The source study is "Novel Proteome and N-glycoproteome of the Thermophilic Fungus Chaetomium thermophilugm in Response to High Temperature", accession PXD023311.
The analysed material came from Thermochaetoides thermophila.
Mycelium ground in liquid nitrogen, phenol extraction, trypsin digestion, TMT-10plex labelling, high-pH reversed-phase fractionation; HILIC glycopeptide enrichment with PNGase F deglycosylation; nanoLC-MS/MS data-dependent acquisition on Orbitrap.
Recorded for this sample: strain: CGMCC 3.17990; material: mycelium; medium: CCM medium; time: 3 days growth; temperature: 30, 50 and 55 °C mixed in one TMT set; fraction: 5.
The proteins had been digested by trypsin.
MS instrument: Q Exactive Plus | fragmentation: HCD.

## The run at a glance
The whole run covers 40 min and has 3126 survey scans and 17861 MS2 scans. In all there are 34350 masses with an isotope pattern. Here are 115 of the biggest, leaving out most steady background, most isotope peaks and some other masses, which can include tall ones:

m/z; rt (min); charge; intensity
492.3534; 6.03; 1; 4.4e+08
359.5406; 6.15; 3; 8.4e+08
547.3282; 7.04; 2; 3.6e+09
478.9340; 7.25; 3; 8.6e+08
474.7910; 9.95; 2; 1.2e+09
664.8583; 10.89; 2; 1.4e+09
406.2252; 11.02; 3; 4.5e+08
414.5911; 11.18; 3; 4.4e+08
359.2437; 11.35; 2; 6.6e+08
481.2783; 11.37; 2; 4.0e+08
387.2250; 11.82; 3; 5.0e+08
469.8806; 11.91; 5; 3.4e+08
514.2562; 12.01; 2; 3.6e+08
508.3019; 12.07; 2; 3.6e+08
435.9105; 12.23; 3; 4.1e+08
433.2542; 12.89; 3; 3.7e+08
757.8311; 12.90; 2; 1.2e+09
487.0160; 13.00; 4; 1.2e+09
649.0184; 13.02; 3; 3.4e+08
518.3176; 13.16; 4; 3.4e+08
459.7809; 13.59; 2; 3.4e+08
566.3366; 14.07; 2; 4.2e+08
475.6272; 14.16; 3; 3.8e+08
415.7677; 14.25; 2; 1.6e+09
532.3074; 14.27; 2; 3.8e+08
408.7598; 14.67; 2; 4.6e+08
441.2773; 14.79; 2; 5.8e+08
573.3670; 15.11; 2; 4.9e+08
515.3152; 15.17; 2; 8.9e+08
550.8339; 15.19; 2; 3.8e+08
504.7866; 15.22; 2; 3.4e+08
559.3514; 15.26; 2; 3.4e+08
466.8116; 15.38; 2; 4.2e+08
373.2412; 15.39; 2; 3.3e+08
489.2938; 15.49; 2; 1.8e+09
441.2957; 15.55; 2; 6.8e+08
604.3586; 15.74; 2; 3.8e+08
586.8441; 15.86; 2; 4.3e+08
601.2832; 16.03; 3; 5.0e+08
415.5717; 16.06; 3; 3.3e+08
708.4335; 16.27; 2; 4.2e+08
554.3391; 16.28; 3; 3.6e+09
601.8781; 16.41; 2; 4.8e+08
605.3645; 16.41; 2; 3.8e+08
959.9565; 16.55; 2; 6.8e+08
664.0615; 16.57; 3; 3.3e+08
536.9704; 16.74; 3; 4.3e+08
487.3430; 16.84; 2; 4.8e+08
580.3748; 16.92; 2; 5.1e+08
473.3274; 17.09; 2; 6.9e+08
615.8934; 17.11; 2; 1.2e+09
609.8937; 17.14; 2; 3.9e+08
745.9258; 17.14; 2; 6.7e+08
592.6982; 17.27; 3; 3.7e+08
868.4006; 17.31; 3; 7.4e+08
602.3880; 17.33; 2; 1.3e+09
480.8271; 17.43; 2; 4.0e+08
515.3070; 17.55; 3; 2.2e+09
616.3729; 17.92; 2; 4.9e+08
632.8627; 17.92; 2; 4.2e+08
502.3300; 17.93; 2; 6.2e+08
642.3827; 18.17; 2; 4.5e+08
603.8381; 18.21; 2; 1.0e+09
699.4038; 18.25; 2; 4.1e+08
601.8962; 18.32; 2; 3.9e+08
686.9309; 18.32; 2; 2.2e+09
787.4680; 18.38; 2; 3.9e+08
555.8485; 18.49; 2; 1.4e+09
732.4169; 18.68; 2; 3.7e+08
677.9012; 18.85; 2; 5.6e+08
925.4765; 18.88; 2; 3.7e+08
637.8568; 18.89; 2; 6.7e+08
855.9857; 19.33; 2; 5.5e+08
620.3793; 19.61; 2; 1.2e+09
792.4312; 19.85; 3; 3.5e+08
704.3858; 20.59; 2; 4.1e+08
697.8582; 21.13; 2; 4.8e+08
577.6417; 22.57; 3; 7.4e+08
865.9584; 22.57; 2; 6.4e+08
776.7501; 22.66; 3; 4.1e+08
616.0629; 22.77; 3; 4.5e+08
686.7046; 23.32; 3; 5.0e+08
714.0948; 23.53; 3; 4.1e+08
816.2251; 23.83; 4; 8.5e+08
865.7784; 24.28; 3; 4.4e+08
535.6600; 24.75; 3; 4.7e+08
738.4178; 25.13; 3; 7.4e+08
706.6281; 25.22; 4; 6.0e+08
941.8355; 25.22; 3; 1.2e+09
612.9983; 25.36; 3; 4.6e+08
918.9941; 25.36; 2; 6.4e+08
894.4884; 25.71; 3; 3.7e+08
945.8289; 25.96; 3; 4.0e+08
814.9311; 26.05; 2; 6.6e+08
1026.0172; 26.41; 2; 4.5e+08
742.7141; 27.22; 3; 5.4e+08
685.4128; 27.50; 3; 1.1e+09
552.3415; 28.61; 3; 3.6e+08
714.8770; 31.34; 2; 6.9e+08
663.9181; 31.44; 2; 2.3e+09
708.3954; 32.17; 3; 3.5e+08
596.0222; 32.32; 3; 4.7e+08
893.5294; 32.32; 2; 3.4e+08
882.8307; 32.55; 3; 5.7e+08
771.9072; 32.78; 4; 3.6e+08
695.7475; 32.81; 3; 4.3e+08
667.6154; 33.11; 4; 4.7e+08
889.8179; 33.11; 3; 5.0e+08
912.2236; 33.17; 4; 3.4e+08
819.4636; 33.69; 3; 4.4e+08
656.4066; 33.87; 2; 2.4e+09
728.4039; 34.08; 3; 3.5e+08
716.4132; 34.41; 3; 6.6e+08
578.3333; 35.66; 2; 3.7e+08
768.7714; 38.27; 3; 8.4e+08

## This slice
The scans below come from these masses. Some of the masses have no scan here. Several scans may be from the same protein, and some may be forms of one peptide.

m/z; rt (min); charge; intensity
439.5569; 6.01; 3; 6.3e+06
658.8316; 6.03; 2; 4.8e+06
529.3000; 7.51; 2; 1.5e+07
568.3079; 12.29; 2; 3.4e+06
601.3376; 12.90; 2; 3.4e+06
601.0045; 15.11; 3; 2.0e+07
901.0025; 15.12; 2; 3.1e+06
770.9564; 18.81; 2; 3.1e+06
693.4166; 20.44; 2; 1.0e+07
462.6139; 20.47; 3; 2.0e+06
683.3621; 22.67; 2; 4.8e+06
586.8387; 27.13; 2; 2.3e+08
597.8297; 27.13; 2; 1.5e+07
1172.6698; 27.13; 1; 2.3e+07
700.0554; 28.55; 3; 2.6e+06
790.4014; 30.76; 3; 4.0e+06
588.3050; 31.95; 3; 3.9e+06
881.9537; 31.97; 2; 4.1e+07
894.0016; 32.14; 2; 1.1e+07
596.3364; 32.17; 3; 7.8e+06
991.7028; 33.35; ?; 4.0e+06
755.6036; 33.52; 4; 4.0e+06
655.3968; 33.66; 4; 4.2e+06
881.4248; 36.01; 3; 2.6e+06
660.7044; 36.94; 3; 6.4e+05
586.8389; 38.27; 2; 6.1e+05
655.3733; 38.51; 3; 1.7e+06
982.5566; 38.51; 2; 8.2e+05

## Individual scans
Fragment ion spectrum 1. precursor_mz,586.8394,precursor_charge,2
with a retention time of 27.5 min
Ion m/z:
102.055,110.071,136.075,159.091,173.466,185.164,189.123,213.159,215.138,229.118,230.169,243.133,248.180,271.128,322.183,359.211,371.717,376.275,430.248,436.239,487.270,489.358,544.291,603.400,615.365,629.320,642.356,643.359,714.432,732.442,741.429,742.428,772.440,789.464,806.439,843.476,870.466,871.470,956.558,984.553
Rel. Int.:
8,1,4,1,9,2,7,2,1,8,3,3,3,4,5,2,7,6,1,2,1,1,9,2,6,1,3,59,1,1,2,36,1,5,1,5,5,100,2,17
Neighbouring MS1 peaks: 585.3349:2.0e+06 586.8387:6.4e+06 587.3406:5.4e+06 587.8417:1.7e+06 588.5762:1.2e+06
Interpretation: [TMT6plex]-EAGGVVELVA
How sure: confident, 99%
Source protein: Large ribosomal subunit protein uL15 (CTHT_0067510, G0SGT6, Chaetomium thermophilum)
Identified fragments: 102.055 immonium E | 185.164 internal LV-CO | 189.123 y2+ | 213.159 internal LV | 215.138 internal EL-CO | 229.118 internal VE | 230.169 whole tag | 243.133 internal EL | 359.211 b1+ | 430.248 b2+ | 487.270 b3+ | 544.291 b4+ | 615.365 a5+ | 643.359 b5+ | 714.432 a6+ | 742.428 b6+ | 843.476 a7+ | 871.470 b7+ | 956.558 a8+ | 984.553 b8+

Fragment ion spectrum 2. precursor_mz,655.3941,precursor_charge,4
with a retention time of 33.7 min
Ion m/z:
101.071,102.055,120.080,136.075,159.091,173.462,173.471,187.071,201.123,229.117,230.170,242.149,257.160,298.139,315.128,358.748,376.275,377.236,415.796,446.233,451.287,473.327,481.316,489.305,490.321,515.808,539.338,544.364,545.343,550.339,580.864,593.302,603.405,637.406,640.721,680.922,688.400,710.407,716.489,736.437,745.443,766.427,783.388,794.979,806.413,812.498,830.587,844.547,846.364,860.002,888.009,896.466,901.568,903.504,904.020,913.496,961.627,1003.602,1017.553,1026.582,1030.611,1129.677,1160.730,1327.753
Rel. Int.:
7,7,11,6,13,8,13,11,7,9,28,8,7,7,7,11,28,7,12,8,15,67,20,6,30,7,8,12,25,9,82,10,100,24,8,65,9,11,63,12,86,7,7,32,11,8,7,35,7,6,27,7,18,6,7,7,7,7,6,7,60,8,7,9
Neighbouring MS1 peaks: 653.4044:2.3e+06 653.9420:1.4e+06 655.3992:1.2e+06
Interpretation: [TMT6plex]-FLILQGEVESIAQMK[TMT6plex]PK[TMT6plex]
How sure: confident, 99%
Source protein: Structural maintenance of chromosomes protein 4 (CTHT_0017120, G0S2G2, Chaetomium thermophilum)
Identified fragments: 101.071 immonium Q | 102.055 immonium E | 120.080 immonium F | 187.071 internal GE | 201.123 internal SI | 229.117 internal EV | 230.170 whole tag | 242.149 internal LQ | 315.128 internal QGE | 376.275 y1+ | 377.236 b1+ | 415.796 y3++ | 473.327 y2+ | 481.316 y4++ | 489.305 internal MK[TMT6plex] | 490.321 b2+ | 545.343 y5++ | 580.864 y6++ | 603.405 b3+ | 637.406 y7++ | 680.922 y8++ | 688.400 internal AQMK[TMT6plex] | 716.489 b4+ | 736.437 y9-H2O++ | 745.443 y9++ | 794.979 y10++ | 830.587 y3+ | 844.547 b5+ | 888.009 y12++ | 901.568 b6+ | 961.627 y4+ | 1030.611 b7+ | 1129.677 b8+ | 1160.730 y6+ | 1327.753 b10-H2O+

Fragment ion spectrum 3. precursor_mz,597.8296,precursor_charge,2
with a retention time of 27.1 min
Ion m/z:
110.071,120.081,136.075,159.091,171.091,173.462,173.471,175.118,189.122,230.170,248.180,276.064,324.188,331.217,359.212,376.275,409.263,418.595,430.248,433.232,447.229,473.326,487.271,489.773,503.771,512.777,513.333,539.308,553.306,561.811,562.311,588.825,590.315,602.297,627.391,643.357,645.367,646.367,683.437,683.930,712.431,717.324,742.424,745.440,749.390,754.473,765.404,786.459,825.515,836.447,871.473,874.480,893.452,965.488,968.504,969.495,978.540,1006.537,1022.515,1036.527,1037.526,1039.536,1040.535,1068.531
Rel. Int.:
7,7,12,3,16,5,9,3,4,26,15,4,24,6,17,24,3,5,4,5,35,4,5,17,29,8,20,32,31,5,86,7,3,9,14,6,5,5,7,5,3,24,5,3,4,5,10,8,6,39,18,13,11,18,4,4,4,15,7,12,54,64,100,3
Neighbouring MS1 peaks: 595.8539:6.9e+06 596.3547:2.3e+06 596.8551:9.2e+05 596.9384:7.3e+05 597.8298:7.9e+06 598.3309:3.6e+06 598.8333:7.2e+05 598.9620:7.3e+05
Interpretation: [TMT6plex]-EAGGVVELVA plus a sodium ion in place of a proton (+21.982 Da), site not determined
How sure: possible, 40%
Source protein: Large ribosomal subunit protein uL15 (CTHT_0067510, G0SGT6, Chaetomium thermophilum), if the peptide is right
Identified fragments: 189.122 y2+ | 230.170 whole tag | 331.217 a1+ | 359.212 b1+ | 430.248 b2+ | 487.271 b3+ | 588.825 precursor-H2O++ | 643.357 b5+ | 742.424 b6+ | 765.404 y8+ | 836.447 y9+ | 893.452 b7+ | 978.540 a8+ | 1006.537 b8+

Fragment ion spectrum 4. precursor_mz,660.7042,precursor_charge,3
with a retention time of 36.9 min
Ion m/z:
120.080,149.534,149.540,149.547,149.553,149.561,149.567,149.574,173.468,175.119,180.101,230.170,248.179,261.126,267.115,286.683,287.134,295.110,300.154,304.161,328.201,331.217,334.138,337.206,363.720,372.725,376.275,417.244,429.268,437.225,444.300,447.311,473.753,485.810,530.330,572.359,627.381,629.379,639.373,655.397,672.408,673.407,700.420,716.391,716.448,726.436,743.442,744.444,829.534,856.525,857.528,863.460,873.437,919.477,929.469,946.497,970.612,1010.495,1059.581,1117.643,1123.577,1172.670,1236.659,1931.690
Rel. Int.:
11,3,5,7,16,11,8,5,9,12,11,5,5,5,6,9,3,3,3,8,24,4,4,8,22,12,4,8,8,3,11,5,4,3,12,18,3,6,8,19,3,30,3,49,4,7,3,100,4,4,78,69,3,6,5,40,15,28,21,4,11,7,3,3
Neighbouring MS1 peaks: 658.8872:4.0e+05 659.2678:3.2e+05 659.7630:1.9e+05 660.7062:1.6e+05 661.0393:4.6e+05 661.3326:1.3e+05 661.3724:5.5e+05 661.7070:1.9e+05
Interpretation: [TMT6plex]-TIQTALLM[Oxidation]FGELIER
How sure: confident, 99%
Source protein: Phosphoglycerate mutase-like protein (CTHT_0045550, G0S9E4, Chaetomium thermophilum)
Identified fragments: 120.080 immonium F | 175.119 y1+ | 230.170 whole tag | 261.126 internal LM[Oxidation] | 267.115 internal M[Oxidation]F-CO | 287.134 y2-NH3+ | 295.110 internal M[Oxidation]F | 300.154 internal GEL | 304.161 y2+ | 331.217 b1+ | 334.138 internal FGE | 417.244 y3+ | 444.300 b2+ | 530.330 y4+ | 572.359 b3+ | 639.373 precursor-CH4SO+++ | 655.397 b4-H2O+ | 673.407 b4+ | 716.391 y6+ | 716.448 a5+ | 726.436 b5-H2O+ | 744.444 b5+ | 829.534 a6+ | 857.528 b6+ | 863.460 y7+ | 946.497 y8-CH4SO+ | 970.612 b7+ | 1010.495 y8+ | 1059.581 y9-CH4SO+ | 1117.643 b8+ | 1123.577 y9+ | 1172.670 y10-CH4SO+ | 1236.659 y10+

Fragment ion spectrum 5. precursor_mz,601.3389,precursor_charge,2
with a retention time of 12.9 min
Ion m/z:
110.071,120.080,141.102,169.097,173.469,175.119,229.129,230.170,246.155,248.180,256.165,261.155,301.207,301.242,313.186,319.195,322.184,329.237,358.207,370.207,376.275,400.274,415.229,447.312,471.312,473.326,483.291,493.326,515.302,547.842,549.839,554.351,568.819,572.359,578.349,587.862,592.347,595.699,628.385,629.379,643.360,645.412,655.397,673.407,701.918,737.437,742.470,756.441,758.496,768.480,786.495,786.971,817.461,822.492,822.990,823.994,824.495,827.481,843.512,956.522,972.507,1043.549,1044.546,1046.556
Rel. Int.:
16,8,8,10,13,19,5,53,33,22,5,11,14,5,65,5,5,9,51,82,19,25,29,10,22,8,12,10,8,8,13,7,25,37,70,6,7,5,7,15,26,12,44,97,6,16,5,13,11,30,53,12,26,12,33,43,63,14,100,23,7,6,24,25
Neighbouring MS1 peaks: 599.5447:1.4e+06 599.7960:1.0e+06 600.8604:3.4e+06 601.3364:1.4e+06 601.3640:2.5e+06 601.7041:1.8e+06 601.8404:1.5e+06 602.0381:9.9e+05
Interpretation: [TMT6plex]-GINEALEAR
How sure: possible, 45%
Alternative assignments: [TMT6plex]-GEVQIAEAR (unlikely, 30%)
More than one sequence is compatible with the scan.
Identified fragments (top candidate): 175.119 y1+ | 229.129 y2-NH3+ | 230.170 whole tag | 246.155 y2+ | 400.274 b2+ | 643.360 b4+ | 827.481 b6+ | 956.522 b7+

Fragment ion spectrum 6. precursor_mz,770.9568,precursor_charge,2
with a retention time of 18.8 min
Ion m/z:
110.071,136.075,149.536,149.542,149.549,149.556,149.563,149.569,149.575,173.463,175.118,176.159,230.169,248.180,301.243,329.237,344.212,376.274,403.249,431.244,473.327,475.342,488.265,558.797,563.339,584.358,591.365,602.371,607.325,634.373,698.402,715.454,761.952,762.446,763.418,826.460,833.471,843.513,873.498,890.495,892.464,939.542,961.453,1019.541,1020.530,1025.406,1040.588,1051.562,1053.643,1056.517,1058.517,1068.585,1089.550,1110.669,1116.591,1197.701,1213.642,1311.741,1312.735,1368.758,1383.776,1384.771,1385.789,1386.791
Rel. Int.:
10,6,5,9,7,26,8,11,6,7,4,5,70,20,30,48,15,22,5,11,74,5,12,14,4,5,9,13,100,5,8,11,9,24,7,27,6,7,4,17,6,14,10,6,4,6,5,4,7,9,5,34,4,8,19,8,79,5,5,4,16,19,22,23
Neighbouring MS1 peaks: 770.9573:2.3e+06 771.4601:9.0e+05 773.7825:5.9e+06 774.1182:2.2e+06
Interpretation: [TMT6plex]-NSGPLQIEPK[TMT6plex]
How sure: confident, 99%
Source protein: SPX domain-containing protein (CTHT_0008280, G0S006, Chaetomium thermophilum)
Identified fragments: 230.169 whole tag | 344.212 b1+ | 376.274 y1+ | 403.249 a2+ | 431.244 b2+ | 473.327 y2+ | 488.265 b3+ | 584.358 y3-H2O+ | 602.371 y3+ | 698.402 b5+ | 715.454 y4+ | 761.952 precursor-H2O++ | 762.446 precursor-NH3++ | 826.460 b6+ | 843.513 y5+ | 939.542 b7+ | 1040.588 a8+ | 1051.562 b8-NH3+ | 1053.643 y7+ | 1068.585 b8+ | 1110.669 y8+ | 1197.701 y9+
Likely also present: [TMT6plex]-VPPEGPSC[Carbamidomethyl]LK[TMT6plex]/2 at m/z 771.44, with 833.471 y5+ | 890.495 y6+ | 1019.541 y7+ | 1116.591 y8+ | 1213.642 y9+

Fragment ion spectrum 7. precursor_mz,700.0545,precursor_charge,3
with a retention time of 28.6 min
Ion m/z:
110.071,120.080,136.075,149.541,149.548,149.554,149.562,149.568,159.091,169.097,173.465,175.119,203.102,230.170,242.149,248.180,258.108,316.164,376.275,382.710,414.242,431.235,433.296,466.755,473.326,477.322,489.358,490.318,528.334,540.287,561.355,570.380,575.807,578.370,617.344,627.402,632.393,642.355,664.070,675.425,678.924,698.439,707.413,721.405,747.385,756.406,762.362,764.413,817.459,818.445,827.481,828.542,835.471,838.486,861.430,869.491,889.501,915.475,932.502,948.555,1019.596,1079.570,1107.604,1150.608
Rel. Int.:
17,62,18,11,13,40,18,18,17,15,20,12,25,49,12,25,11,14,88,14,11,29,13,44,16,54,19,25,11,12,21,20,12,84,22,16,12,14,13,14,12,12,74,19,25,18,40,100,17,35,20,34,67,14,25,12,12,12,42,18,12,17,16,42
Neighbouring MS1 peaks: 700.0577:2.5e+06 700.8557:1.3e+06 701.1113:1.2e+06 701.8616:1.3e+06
Interpretation: unidentified

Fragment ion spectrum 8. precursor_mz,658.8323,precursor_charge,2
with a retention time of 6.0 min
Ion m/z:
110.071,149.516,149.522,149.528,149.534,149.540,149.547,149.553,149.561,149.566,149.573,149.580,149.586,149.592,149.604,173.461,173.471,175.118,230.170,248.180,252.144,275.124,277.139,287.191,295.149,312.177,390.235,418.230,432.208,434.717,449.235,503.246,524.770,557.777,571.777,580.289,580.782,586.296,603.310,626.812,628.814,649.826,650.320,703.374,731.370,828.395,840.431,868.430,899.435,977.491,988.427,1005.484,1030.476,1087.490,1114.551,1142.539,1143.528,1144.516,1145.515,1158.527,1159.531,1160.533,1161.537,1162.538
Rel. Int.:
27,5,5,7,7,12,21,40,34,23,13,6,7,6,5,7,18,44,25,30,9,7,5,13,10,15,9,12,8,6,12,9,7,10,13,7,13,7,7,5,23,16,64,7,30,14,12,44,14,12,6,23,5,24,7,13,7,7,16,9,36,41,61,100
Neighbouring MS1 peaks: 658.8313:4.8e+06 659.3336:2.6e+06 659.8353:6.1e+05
Interpretation: [TMT6plex]-GMAGGQHHHR
How sure: confident, 99%
Source protein: Large ribosomal subunit protein uL15 (CTHT_0067510, G0SGT6, Chaetomium thermophilum)
Identified fragments: 110.071 immonium H | 175.118 y1+ | 230.170 whole tag | 287.191 b1+ | 295.149 y2-NH3+ | 312.177 y2+ | 390.235 a2+ | 418.230 b2+ | 432.208 y3-NH3+ | 434.717 b7++ | 449.235 y3+ | 503.246 b8++ | 571.777 b9++ | 586.296 y4+ | 603.310 b5+ | 649.826 precursor-H2O++ | 650.320 precursor-NH3++ | 703.374 a6+ | 731.370 b6+ | 828.395 y7+ | 840.431 a7+ | 868.430 b7+ | 899.435 y8+ | 977.491 a8+ | 1005.484 b8+ | 1030.476 y9+ | 1114.551 a9+ | 1142.539 b9+

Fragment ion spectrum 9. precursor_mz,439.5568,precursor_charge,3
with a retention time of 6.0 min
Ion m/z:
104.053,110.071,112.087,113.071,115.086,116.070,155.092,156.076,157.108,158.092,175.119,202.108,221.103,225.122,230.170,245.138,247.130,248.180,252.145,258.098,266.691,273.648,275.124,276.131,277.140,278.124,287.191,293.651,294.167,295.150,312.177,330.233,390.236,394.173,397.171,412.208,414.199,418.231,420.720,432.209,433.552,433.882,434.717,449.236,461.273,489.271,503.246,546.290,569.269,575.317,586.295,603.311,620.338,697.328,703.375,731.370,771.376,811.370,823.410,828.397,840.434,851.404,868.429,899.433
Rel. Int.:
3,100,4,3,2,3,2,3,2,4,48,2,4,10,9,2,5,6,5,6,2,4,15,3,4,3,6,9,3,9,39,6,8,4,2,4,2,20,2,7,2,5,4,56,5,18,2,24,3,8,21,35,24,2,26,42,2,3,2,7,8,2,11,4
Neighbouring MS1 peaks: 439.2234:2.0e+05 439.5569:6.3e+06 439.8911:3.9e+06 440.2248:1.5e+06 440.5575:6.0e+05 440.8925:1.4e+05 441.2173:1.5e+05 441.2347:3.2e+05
The same neutral mass as scan 8, at another charge and at about the same time. The peaks in common include scan 8's b7++, b8++, y1+, y2+, y3+, y4+, y7+ and y8+.
Interpretation: [TMT6plex]-GMAGGQHHHR
How sure: confident, 99%
Source protein: Large ribosomal subunit protein uL15 (CTHT_0067510, G0SGT6, Chaetomium thermophilum)
Identified fragments: 104.053 immonium M | 110.071 immonium H | 112.087 immonium R-NH3 | 157.108 y1-H2O+ | 158.092 y1-NH3+ | 175.119 y1+ | 225.122 y3++ | 230.170 whole tag | 247.130 internal HH-CO | 275.124 internal HH | 287.191 b1+ | 293.651 y4++ | 294.167 y2-H2O+ | 295.150 y2-NH3+ | 312.177 y2+ | 390.236 a2+ | 418.231 b2+ | 432.209 y3-NH3+ | 433.552 precursor-H2O+++ | 433.882 precursor-NH3+++ | 434.717 b7++ | 449.236 y3+ | 461.273 a3+ | 489.271 b3+ | 503.246 b8++ | 546.290 b4+ | 569.269 y4-NH3+ | 575.317 a5+ | 586.295 y4+ | 603.311 b5+ | 697.328 y5-NH3+ | 703.375 a6+ | 731.370 b6+ | 771.376 y6+ | 811.370 y7-NH3+ | 828.397 y7+ | 840.434 a7+ | 851.404 b7-NH3+ | 868.429 b7+ | 899.433 y8+

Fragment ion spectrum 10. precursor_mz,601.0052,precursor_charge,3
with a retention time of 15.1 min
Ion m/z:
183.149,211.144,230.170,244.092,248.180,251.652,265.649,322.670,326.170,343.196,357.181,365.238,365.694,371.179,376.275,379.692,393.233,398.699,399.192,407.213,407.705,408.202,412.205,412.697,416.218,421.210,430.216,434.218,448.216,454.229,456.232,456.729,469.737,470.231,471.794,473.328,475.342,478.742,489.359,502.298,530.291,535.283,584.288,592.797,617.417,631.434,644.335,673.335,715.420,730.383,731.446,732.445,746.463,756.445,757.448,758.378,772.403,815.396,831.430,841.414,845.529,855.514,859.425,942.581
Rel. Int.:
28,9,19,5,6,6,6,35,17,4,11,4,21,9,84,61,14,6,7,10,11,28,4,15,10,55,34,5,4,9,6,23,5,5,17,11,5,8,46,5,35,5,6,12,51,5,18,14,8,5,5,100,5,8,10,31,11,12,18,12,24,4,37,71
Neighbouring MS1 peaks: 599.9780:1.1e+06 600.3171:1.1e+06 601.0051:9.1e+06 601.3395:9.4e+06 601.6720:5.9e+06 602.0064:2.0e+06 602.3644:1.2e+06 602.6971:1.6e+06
Interpretation: [TMT6plex]-YHNNTPIDQIK[TMT6plex]
How sure: confident, 99%
Source protein: Putative translation initiation factor (CTHT_0066060, G0SGE7, Chaetomium thermophilum)
Identified fragments: 183.149 internal PI-CO | 211.144 internal PI | 230.170 whole tag | 244.092 internal DQ | 265.649 b2++ | 322.670 b3++ | 326.170 internal PID | 365.238 a1+ | 371.179 b4-NH3++ | 376.275 y1+ | 379.692 b4++ | 393.233 b1+ | 421.210 b5-H2O++ | 430.216 b5++ | 454.229 internal PIDQ | 469.737 b6-H2O++ | 470.231 b6-NH3++ | 471.794 y6++ | 478.742 b6++ | 489.359 y2+ | 502.298 a2+ | 530.291 b2+ | 535.283 b7++ | 584.288 b8-NH3++ | 592.797 b8++ | 617.417 y3+ | 644.335 b3+ | 715.420 y4-NH3+ | 730.383 a4+ | 732.445 y4+ | 758.378 b4+ | 831.430 a5+ | 841.414 b5-H2O+ | 845.529 y5+ | 859.425 b5+ | 942.581 y6+

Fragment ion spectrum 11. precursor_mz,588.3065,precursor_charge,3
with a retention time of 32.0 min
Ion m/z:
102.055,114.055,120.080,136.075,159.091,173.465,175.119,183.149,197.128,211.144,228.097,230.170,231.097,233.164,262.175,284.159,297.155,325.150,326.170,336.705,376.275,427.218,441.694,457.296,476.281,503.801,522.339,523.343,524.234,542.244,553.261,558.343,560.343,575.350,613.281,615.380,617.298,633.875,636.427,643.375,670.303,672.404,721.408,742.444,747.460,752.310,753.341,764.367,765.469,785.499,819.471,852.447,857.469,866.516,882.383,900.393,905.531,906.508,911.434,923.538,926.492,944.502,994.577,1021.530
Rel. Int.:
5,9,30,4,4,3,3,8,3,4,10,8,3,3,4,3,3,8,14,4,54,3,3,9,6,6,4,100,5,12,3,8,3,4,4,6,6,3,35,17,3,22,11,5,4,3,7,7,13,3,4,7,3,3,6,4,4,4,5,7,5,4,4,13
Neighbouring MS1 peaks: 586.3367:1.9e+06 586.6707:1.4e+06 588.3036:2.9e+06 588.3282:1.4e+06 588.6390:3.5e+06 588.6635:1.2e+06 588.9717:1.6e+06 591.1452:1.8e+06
Interpretation: [Acetyl]-ANPLDTDAGTELFK[TMT6plex]
How sure: confident, 99%
Source protein: Putative vesicle transport V-snare protein (CTHT_0060490, G0SF19, Chaetomium thermophilum)
Identified fragments: 102.055 immonium E | 114.055 b1+ | 120.080 immonium F | 183.149 internal PL-CO | 211.144 internal PL | 228.097 b2+ | 230.170 whole tag | 231.097 internal TE | 262.175 y2++ | 297.155 a3+ | 325.150 b3+ | 326.170 internal PLD | 376.275 y1+ | 427.218 internal PLDT | 523.343 y2+ | 542.244 internal PLDTD | 553.261 b5+ | 613.281 internal PLDTDA | 636.427 y3+ | 747.460 y4-H2O+ | 752.310 b7-NH3+ | 765.469 y4+ | 866.516 y5+ | 905.531 y6-H2O+ | 906.508 y6-NH3+ | 923.538 y6+ | 994.577 y7+
Likely also present: [TMT6plex]-GLSAYMFFANEQR/3 at m/z 588.30, with 175.119 y1+ | 558.343 b4+ | 617.298 y5+ | 721.408 b5+ | 764.367 y6+ | 852.447 b6+ | 911.434 y7+

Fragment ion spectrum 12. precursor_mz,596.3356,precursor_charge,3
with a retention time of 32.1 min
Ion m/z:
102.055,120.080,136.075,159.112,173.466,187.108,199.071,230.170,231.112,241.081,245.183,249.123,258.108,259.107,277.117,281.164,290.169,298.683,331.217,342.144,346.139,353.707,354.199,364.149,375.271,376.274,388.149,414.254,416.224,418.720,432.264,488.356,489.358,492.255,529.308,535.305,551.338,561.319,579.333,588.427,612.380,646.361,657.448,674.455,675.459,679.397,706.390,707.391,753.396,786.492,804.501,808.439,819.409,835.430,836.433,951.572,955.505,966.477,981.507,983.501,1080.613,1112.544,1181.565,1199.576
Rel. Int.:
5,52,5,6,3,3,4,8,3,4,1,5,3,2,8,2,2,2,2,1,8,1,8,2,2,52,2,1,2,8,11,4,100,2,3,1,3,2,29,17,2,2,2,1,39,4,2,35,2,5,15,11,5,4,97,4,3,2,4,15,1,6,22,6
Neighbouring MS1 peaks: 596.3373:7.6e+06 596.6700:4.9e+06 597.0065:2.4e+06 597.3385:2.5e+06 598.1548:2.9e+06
Interpretation: [TMT6plex]-TTFQEFESVLK[TMT6plex]
How sure: confident, 99%
Source protein: Uncharacterized protein (CTHT_0059960, G0SEW7, Chaetomium thermophilum)
Identified fragments: 102.055 immonium E | 120.080 immonium F | 159.112 internal SV-CO | 187.108 internal SV | 230.170 whole tag | 231.112 internal TF-H2O | 245.183 y2++ | 249.123 internal TF | 258.108 internal QE | 259.107 internal EF-H2O | 277.117 internal EF | 331.217 b1+ | 346.139 internal FES-H2O | 364.149 internal FES | 376.274 y1+ | 414.254 b2-H2O+ | 432.264 b2+ | 489.358 y2+ | 551.338 a3+ | 561.319 b3-H2O+ | 579.333 b3+ | 588.427 y3+ | 657.448 y4-H2O+ | 675.459 y4+ | 679.397 a4+ | 707.391 b4+ | 786.492 y5-H2O+ | 804.501 y5+ | 808.439 a5+ | 819.409 b5-NH3+ | 836.433 b5+ | 951.572 y6+ | 955.505 a6+ | 966.477 b6-NH3+ | 983.501 b6+ | 1080.613 y7+ | 1112.544 b7+ | 1181.565 b8-H2O+ | 1199.576 b8+

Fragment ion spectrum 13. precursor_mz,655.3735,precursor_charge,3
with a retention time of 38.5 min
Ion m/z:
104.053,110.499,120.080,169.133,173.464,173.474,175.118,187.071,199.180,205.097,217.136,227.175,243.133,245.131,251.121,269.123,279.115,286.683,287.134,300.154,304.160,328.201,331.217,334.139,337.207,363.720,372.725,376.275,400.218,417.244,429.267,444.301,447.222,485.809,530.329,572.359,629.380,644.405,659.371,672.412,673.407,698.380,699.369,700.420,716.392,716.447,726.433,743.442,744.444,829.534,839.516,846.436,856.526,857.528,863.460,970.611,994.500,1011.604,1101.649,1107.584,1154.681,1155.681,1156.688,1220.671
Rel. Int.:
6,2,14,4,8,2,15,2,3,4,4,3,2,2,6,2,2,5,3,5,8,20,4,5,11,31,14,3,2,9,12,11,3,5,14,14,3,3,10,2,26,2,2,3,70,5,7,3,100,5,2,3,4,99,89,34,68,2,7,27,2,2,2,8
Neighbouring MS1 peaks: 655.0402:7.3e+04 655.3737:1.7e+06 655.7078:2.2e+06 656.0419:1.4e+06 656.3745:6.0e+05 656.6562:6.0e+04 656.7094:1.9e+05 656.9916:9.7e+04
Against scan 4, the neutral mass is about 15.99 Da lighter. The peaks in common include that scan's b6+, b7+, y1+, y2+, y3+, y4+, y6+ and y7+. Shifted by that mass: that scan's b8+ to 1101.649, y8+ to 994.500, y9+ to 1107.584, y10+ to 1220.671.
Interpretation: [TMT6plex]-TIQTALLMFGELIER
How sure: confident, 99%
Source protein: Phosphoglycerate mutase-like protein (CTHT_0045550, G0S9E4, Chaetomium thermophilum)
Identified fragments: 104.053 immonium M | 120.080 immonium F | 175.118 y1+ | 187.071 internal GE | 199.180 internal LL-CO | 205.097 internal FG | 217.136 internal LM-CO | 227.175 internal LL | 243.133 internal EL | 245.131 internal LM | 251.121 internal MF-CO | 279.115 internal MF | 287.134 y2-NH3+ | 300.154 internal GEL | 304.160 y2+ | 331.217 b1+ | 334.139 internal FGE | 400.218 y3-NH3+ | 417.244 y3+ | 444.301 b2+ | 447.222 internal FGEL | 530.329 y4+ | 572.359 b3+ | 659.371 y5+ | 673.407 b4+ | 698.380 y6-H2O+ | 699.369 y6-NH3+ | 716.392 y6+ | 716.447 a5+ | 726.433 b5-H2O+ | 744.444 b5+ | 829.534 a6+ | 839.516 b6-H2O+ | 846.436 y7-NH3+ | 857.528 b6+ | 863.460 y7+ | 970.611 b7+ | 994.500 y8+ | 1101.649 b8+ | 1107.584 y9+ | 1220.671 y10+

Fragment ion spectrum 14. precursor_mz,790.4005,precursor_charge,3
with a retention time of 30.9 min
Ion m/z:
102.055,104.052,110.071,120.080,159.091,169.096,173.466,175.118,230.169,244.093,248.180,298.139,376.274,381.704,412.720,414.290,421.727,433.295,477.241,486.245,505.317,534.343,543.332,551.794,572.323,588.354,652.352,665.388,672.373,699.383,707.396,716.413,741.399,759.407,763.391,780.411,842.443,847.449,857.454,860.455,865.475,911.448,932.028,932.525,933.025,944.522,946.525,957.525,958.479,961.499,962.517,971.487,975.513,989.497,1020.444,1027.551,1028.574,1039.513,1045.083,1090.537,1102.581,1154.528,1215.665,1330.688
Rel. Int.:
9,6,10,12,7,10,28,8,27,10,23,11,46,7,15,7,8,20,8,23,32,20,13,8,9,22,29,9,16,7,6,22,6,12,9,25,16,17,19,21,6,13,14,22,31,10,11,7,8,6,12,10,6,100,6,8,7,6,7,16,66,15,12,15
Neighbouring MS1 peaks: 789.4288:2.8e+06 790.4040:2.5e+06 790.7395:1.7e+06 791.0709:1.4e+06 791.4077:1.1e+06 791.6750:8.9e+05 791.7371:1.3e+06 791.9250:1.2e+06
Interpretation: [TMT6plex]-ALEESTELIDQMQM[Oxidation]EK[TMT6plex]
How sure: confident, 99%
Source protein: Putative vesicle transport V-snare protein (CTHT_0060490, G0SF19, Chaetomium thermophilum)
Identified fragments: 102.055 immonium E | 104.052 immonium M | 230.169 whole tag | 244.093 internal DQ | 376.274 y1+ | 381.704 y4-H2O++ | 414.290 b2+ | 505.317 y2+ | 543.332 b3+ | 588.354 y3-CH4SO+ | 652.352 y3+ | 672.373 b4+ | 716.413 y4-CH4SO+ | 741.399 b5-H2O+ | 759.407 b5+ | 763.391 y4-NH3+ | 780.411 y4+ | 842.443 b6-H2O+ | 847.449 y5-CH4SO+ | 860.455 b6+ | 911.448 y5+ | 961.499 a7+ | 971.487 b7-H2O+ | 975.513 y6-CH4SO+ | 989.497 b7+ | 1039.513 y6+ | 1090.537 y7-CH4SO+ | 1102.581 b8+ | 1154.528 y7+ | 1215.665 b9+ | 1330.688 b10+

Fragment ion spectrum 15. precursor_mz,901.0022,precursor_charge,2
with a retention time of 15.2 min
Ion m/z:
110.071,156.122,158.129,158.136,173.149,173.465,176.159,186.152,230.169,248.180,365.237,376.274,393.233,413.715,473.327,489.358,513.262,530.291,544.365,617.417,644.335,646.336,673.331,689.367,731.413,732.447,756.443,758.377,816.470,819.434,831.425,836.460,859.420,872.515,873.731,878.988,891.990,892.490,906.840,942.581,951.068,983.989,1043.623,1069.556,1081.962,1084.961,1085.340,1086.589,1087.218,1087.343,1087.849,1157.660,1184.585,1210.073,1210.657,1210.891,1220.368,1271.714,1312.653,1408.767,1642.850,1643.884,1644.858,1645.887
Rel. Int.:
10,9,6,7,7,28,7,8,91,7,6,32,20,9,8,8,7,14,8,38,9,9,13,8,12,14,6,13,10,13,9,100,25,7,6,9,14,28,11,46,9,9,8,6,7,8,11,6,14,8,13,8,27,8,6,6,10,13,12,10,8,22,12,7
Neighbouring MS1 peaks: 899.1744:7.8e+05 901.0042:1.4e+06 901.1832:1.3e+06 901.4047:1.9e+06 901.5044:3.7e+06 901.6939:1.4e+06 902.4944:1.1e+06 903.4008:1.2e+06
Same neutral mass as scan 10, at another charge and at about the same time. Shared peaks include that scan's b3+, b4+, b5+, y1+, y2+, y3+, y4+ and y6+.
Interpretation: [TMT6plex]-YHNNTPIDQIK[TMT6plex]
How sure: confident, 99%
Source protein: Putative translation initiation factor (CTHT_0066060, G0SGE7, Chaetomium thermophilum)
Identified fragments: 110.071 immonium H | 230.169 whole tag | 365.237 a1+ | 376.274 y1+ | 393.233 b1+ | 489.358 y2+ | 530.291 b2+ | 617.417 y3+ | 644.335 b3+ | 732.447 y4+ | 758.377 b4+ | 831.425 a5+ | 859.420 b5+ | 891.990 precursor-H2O++ | 892.490 precursor-NH3++ | 942.581 y6+ | 1043.623 y7+ | 1069.556 b7+ | 1157.660 y8+ | 1184.585 b8+ | 1271.714 y9+ | 1312.653 b9+ | 1408.767 y10+

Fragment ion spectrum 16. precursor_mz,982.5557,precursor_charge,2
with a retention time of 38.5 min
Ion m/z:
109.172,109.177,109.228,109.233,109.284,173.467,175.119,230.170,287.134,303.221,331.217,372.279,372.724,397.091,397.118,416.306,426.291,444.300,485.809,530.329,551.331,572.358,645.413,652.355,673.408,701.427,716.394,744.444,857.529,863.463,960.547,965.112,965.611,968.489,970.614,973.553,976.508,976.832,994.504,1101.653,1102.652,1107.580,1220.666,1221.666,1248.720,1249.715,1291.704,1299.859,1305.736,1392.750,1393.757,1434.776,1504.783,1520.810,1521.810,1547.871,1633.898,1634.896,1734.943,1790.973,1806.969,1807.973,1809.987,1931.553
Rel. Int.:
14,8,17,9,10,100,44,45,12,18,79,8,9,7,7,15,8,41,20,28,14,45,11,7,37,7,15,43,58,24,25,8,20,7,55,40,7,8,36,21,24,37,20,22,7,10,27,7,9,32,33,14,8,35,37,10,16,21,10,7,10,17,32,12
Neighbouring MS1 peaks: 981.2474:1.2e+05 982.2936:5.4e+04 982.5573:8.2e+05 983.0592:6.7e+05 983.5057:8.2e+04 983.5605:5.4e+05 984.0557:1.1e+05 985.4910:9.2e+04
Same neutral mass as scan 13, in a different charge state and at about the same time. Shared peaks include that scan's b8+, y1+, y4+, y6+, y7+, y8+, y9+ and y10+.
Interpretation: [TMT6plex]-TIQTALLMFGELIER
How sure: confident, 99%
Source protein: Phosphoglycerate mutase-like protein (CTHT_0045550, G0S9E4, Chaetomium thermophilum)
Identified fragments: 175.119 y1+ | 230.170 whole tag | 287.134 y2-NH3+ | 303.221 a1+ | 331.217 b1+ | 416.306 a2+ | 426.291 b2-H2O+ | 444.300 b2+ | 530.329 y4+ | 572.358 b3+ | 645.413 a4+ | 673.408 b4+ | 716.394 y6+ | 744.444 b5+ | 857.529 b6+ | 863.463 y7+ | 970.614 b7+ | 973.553 precursor-H2O++ | 994.504 y8+ | 1101.653 b8+ | 1102.652 b8+ iso1 | 1107.580 y9+ | 1220.666 y10+ | 1221.666 y10+ iso1 | 1248.720 b9+ | 1249.715 b9+ iso1 | 1291.704 y11+ | 1305.736 b10+ | 1392.750 y12+ | 1393.757 y12+ iso1 | 1434.776 b11+ | 1520.810 y13+ | 1521.810 y13+ iso1 | 1547.871 b12+ | 1633.898 y14+ | 1634.896 y14+ iso1

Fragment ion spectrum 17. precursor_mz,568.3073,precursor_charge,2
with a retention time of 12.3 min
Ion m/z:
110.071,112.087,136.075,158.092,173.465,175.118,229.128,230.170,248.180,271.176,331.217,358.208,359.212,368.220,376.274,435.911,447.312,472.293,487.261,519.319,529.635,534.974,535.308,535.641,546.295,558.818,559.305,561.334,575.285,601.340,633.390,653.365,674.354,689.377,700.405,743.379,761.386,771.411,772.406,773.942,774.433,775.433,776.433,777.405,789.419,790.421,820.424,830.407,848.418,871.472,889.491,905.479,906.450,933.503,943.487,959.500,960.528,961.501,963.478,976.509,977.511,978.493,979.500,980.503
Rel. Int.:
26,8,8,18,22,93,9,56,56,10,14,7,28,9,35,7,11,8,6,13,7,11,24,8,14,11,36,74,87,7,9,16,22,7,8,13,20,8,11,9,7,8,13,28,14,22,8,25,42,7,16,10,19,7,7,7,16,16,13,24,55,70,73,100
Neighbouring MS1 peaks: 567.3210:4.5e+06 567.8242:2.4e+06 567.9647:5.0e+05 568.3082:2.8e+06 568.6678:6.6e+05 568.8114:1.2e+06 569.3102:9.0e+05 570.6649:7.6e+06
Interpretation: [TMT6plex]-ETDVSSLR
How sure: probable, 90%
Source protein: SPX domain-containing protein (CTHT_0008280, G0S006, Chaetomium thermophilum)
Identified fragments: 112.087 immonium R-NH3 | 158.092 y1-NH3+ | 175.118 y1+ | 230.170 whole tag | 271.176 y2-NH3+ | 331.217 a1+ | 358.208 y3-NH3+ | 359.212 b1+ | 559.305 precursor-H2O++ | 561.334 y5+ | 575.285 b3+ | 674.354 b4+ | 743.379 b5-H2O+ | 761.386 b5+ | 777.405 y7+ | 820.424 a6+ | 830.407 b6-H2O+ | 848.418 b6+ | 933.503 a7+ | 943.487 b7-H2O+ | 961.501 b7+

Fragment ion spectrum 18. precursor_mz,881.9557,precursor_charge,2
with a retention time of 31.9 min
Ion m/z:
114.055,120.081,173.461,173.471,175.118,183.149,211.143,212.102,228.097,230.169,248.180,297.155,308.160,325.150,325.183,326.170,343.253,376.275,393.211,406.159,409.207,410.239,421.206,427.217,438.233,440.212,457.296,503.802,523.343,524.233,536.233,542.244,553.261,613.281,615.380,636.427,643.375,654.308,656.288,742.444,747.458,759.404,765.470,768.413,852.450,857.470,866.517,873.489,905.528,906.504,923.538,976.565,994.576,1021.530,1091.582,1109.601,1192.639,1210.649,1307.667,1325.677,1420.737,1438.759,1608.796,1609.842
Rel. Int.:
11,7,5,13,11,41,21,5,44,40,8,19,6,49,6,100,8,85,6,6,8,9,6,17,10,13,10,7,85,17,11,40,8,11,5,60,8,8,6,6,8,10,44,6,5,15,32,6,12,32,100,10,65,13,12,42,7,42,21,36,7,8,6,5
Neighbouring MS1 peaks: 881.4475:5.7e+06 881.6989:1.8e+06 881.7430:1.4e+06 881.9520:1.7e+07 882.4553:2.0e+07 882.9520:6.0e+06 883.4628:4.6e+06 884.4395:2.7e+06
Same neutral mass as scan 11, in a different charge state and at about the same time. The peaks in common include that scan's b5+, y1+, y2+, y3+, y4+, y5+, y6+ and y7+.
Interpretation: [Acetyl]-ANPLDTDAGTELFK[TMT6plex]
How sure: confident, 99%
Source protein: Putative vesicle transport V-snare protein (CTHT_0060490, G0SF19, Chaetomium thermophilum)
Identified fragments: 114.055 b1+ | 120.081 immonium F | 183.149 internal PL-CO | 211.143 internal PL | 212.102 internal NP | 228.097 b2+ | 230.169 whole tag | 297.155 a3+ | 325.150 b3+ | 326.170 internal PLD | 376.275 y1+ | 410.239 a4+ | 421.206 b4-NH3+ | 427.217 internal PLDT | 438.233 b4+ | 440.212 internal NPLD | 523.343 y2+ | 536.233 b5-NH3+ | 542.244 internal PLDTD | 553.261 b5+ | 613.281 internal PLDTDA | 636.427 y3+ | 654.308 b6+ | 747.458 y4-H2O+ | 759.404 y12-H2O++ | 765.470 y4+ | 768.413 y12++ | 866.517 y5+ | 905.528 y6-H2O+ | 906.504 y6-NH3+ | 923.538 y6+ | 976.565 y7-H2O+ | 994.576 y7+ | 1091.582 y8-H2O+ | 1109.601 y8+ | 1192.639 y9-H2O+ | 1210.649 y9+ | 1307.667 y10-H2O+ | 1325.677 y10+ | 1420.737 y11-H2O+ | 1438.759 y11+

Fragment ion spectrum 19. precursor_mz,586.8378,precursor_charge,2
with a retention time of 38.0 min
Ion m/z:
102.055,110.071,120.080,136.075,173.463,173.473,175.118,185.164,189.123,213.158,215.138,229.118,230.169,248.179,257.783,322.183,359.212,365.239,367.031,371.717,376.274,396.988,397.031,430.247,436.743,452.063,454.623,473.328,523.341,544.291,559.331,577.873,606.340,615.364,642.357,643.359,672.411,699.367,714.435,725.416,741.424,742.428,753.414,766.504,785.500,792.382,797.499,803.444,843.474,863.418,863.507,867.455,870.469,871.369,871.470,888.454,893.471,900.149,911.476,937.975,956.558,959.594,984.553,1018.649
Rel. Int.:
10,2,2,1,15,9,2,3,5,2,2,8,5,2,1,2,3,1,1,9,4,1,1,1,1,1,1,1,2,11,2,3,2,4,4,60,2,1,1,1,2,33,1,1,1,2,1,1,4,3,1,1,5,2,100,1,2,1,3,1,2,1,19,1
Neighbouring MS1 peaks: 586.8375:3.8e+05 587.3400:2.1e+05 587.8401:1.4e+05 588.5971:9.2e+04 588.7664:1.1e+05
Same precursor as scan 1, but 11 min later. The peaks in common include scan 1's b1+, b2+, b4+, b5+, b6+, b7+, b8+ and y2+.
Interpretation: [TMT6plex]-EAGGVVELVA
How sure: confident, 99%
Source protein: Large ribosomal subunit protein uL15 (CTHT_0067510, G0SGT6, Chaetomium thermophilum)
Identified fragments: 102.055 immonium E | 185.164 internal LV-CO | 189.123 y2+ | 213.158 internal LV | 229.118 internal VE | 230.169 whole tag | 359.212 b1+ | 430.247 b2+ | 544.291 b4+ | 615.364 a5+ | 643.359 b5+ | 714.435 a6+ | 725.416 y8-H2O+ | 742.428 b6+ | 843.474 a7+ | 871.470 b7+ | 956.558 a8+ | 984.553 b8+

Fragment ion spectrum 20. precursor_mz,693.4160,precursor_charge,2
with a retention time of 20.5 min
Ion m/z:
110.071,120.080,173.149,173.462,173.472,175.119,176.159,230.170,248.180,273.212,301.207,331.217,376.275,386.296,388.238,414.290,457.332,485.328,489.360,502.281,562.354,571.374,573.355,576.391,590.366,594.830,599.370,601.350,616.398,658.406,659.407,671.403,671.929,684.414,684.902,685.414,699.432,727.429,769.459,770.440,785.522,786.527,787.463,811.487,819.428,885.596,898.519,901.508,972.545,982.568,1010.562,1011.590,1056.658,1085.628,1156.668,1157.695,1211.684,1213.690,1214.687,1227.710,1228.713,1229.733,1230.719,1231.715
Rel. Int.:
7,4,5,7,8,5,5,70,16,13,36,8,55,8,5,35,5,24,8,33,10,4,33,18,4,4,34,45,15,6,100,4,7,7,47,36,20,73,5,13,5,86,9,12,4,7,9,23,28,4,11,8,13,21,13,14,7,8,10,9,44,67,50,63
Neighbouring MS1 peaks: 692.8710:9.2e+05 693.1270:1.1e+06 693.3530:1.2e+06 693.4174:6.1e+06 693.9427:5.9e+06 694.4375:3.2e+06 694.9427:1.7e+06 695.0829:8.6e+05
Interpretation: [TMT6plex]-ALANQPWK[TMT6plex]
How sure: confident, 99%
Source protein: Uncharacterized protein (CTHT_0059960, G0SEW7, Chaetomium thermophilum)
Identified fragments: 230.170 whole tag | 273.212 a1+ | 301.207 b1+ | 376.275 y1+ | 386.296 a2+ | 414.290 b2+ | 457.332 a3+ | 485.328 b3+ | 562.354 y2+ | 571.374 a4+ | 599.370 b4+ | 659.407 y3+ | 684.414 precursor-H2O++ | 684.902 precursor-NH3++ | 699.432 a5+ | 727.429 b5+ | 769.459 y4-H2O+ | 770.440 y4-NH3+ | 787.463 y4+ | 901.508 y5+ | 972.545 y6+ | 982.568 a7+ | 1010.562 b7+ | 1085.628 y7+
Likely also present: [TMT6plex]-TGNVPISLK[TMT6plex]/2 at m/z 693.94, with 388.238 b2+ | 489.360 y2+ | 502.281 b3+ | 576.391 y3+ | 601.350 b4+ | 786.527 y5+ | 811.487 b6+ | 885.596 y6+ | 898.519 b7+ | 1056.658 y8+

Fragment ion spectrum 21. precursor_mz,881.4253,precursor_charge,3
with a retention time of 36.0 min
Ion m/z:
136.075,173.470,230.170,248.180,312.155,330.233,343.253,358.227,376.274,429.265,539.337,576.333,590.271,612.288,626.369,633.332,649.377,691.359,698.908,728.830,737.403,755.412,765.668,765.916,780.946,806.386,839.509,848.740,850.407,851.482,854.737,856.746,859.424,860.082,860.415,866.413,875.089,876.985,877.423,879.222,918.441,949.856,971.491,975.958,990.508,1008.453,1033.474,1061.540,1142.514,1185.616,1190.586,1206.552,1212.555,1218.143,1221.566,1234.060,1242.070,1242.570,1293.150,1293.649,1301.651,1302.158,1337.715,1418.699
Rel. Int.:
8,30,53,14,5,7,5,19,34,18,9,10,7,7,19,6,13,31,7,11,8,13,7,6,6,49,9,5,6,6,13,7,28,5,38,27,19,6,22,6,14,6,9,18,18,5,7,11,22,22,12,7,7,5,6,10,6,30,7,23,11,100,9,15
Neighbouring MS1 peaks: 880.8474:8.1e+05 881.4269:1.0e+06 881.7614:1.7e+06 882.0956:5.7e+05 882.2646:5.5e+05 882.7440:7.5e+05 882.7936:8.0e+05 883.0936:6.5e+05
Interpretation: none found

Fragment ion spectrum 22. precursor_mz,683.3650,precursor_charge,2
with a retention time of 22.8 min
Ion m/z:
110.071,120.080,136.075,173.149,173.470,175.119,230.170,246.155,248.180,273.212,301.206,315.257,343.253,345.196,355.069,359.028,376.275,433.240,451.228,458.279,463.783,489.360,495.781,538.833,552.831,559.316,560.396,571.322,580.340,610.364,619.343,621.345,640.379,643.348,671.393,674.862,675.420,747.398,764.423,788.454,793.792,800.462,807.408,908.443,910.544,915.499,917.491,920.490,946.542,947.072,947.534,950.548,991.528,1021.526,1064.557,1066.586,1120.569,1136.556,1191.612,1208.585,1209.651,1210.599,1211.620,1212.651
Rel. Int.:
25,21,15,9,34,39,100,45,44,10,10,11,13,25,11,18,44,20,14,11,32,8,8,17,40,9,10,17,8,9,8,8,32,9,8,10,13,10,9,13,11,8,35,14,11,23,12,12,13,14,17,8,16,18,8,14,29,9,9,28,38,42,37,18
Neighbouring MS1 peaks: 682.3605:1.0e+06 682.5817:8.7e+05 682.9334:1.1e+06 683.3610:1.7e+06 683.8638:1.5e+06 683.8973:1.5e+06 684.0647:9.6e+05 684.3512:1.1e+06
Interpretation: [TMT6plex]-DLYGELAEAR
How sure: confident, 99%
Source protein: Uncharacterized protein (CTHT_0047090, G0S9T4, Chaetomium thermophilum)
Identified fragments: 136.075 immonium Y | 175.119 y1+ | 230.170 whole tag | 246.155 y2+ | 345.196 b1+ | 458.279 b2+ | 559.316 y5+ | 621.345 b3+ | 807.408 b5+ | 908.443 y8+ | 920.490 b6+ | 991.528 b7+ | 1021.526 y9+ | 1120.569 b8+ | 1191.612 b9+

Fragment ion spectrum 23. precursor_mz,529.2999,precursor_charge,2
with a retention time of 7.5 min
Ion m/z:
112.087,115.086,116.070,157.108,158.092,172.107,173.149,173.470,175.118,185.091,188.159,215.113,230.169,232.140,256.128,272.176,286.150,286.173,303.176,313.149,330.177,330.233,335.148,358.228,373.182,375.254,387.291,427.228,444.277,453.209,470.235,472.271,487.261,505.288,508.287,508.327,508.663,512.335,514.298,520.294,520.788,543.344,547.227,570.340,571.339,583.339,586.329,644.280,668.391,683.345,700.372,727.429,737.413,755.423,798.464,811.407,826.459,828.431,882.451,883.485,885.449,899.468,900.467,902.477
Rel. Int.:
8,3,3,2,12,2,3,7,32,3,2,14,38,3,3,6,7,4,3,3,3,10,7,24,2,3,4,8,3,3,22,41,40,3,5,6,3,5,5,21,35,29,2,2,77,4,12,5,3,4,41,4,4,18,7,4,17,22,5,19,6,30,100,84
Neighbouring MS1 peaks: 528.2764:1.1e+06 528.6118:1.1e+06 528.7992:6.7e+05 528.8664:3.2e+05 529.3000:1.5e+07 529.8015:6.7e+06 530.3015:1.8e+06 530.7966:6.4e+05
Interpretation: [TMT6plex]-QNVPSAGR
How sure: confident, 99%
Source protein: Putative vesicle transport V-snare protein (CTHT_0060490, G0SF19, Chaetomium thermophilum)
Identified fragments: 112.087 immonium R-NH3 | 157.108 y1-H2O+ | 158.092 y1-NH3+ | 175.118 y1+ | 185.091 internal PS | 215.113 y2-NH3+ | 230.169 whole tag | 232.140 y2+ | 256.128 internal PSA | 286.150 y3-NH3+ | 303.176 y3+ | 313.149 internal PSAG | 330.233 a1+ | 358.228 b1+ | 373.182 y4-NH3+ | 444.277 a2+ | 470.235 y5-NH3+ | 472.271 b2+ | 487.261 y5+ | 520.294 precursor-H2O++ | 520.788 precursor-NH3++ | 543.344 a3+ | 571.339 b3+ | 586.329 y6+ | 668.391 b4+ | 683.345 y7-NH3+ | 700.372 y7+ | 727.429 a5+ | 737.413 b5-H2O+ | 755.423 b5+ | 798.464 a6+ | 826.459 b6+ | 883.485 b7+

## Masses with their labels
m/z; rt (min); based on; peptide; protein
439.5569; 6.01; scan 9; [TMT6plex]-GMAGGQHHHR; Large ribosomal subunit protein uL15 (G0SGT6)
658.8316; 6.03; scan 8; [TMT6plex]-GMAGGQHHHR; Large ribosomal subunit protein uL15 (G0SGT6)
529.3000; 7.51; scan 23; [TMT6plex]-QNVPSAGR; Putative vesicle transport V-snare protein (G0SF19)
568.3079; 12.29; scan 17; [TMT6plex]-ETDVSSLR; SPX domain-containing protein (G0S006)
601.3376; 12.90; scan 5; [TMT6plex]-GINEALEAR (only a guess); -
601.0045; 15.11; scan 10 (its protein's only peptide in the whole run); [TMT6plex]-YHNNTPIDQIK[TMT6plex]; Putative translation initiation factor (G0SGE7) (rests on one peptide)
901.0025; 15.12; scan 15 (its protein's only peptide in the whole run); [TMT6plex]-YHNNTPIDQIK[TMT6plex]; Putative translation initiation factor (G0SGE7) (rests on one peptide)
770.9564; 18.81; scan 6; [TMT6plex]-NSGPLQIEPK[TMT6plex]; SPX domain-containing protein (G0S006)
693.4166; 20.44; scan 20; [TMT6plex]-ALANQPWK[TMT6plex]; Uncharacterized protein (G0SEW7)
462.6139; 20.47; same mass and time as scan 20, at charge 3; [TMT6plex]-ALANQPWK[TMT6plex]; Uncharacterized protein (G0SEW7)
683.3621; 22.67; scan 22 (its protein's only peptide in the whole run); [TMT6plex]-DLYGELAEAR; Uncharacterized protein (G0S9T4) (rests on one peptide)
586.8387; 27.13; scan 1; [TMT6plex]-EAGGVVELVA; Large ribosomal subunit protein uL15 (G0SGT6)
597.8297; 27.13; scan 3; [TMT6plex]-EAGGVVELVA plus a sodium ion in place of a proton (+21.982 Da), site not determined (only a guess); Large ribosomal subunit protein uL15 (G0SGT6), if the peptide is right
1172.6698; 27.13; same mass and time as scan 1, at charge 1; [TMT6plex]-EAGGVVELVA; Large ribosomal subunit protein uL15 (G0SGT6)
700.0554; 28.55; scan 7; not assigned; -
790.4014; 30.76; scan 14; [TMT6plex]-ALEESTELIDQMQM[Oxidation]EK[TMT6plex]; Putative vesicle transport V-snare protein (G0SF19)
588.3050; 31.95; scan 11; [Acetyl]-ANPLDTDAGTELFK[TMT6plex]; Putative vesicle transport V-snare protein (G0SF19)
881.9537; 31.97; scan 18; [Acetyl]-ANPLDTDAGTELFK[TMT6plex]; Putative vesicle transport V-snare protein (G0SF19)
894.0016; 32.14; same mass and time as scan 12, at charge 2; [TMT6plex]-TTFQEFESVLK[TMT6plex]; Uncharacterized protein (G0SEW7)
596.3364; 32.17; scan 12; [TMT6plex]-TTFQEFESVLK[TMT6plex]; Uncharacterized protein (G0SEW7)
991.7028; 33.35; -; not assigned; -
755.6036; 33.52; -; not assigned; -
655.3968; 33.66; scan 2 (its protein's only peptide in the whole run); [TMT6plex]-FLILQGEVESIAQMK[TMT6plex]PK[TMT6plex]; Structural maintenance of chromosomes protein 4 (G0S2G2) (rests on one peptide)
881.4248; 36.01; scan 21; not assigned; -
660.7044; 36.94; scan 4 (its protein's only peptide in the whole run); [TMT6plex]-TIQTALLM[Oxidation]FGELIER; Phosphoglycerate mutase-like protein (G0S9E4) (rests on one peptide)
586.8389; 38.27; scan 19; [TMT6plex]-EAGGVVELVA; Large ribosomal subunit protein uL15 (G0SGT6)
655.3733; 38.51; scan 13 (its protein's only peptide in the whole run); [TMT6plex]-TIQTALLMFGELIER; Phosphoglycerate mutase-like protein (G0S9E4) (rests on one peptide)
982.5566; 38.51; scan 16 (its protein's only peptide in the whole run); [TMT6plex]-TIQTALLMFGELIER; Phosphoglycerate mutase-like protein (G0S9E4) (rests on one peptide)

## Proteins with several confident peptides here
- Scans 1, 8, 9 and 19: 2 peptides of Large ribosomal subunit protein uL15 (CTHT_0067510, G0SGT6, Chaetomium thermophilum). These scans cover residues 48-57 and 155-164 of its 164 residues. Scan 3 may belong here too.
- Scans 6 and 17: 2 peptides of SPX domain-containing protein (CTHT_0008280, G0S006, Chaetomium thermophilum). These scans cover residues 321-328 and 732-741 of its 875 residues.
- Scans 11, 14, 18 and 23: 3 peptides of Putative vesicle transport V-snare protein (CTHT_0060490, G0SF19, Chaetomium thermophilum). These scans cover residues 2-15 and 53-76 of its 217 residues.
- Scans 12 and 20: 2 peptides of Uncharacterized protein (CTHT_0059960, G0SEW7, Chaetomium thermophilum). These scans cover residues 50-57 and 450-460 of its 888 residues.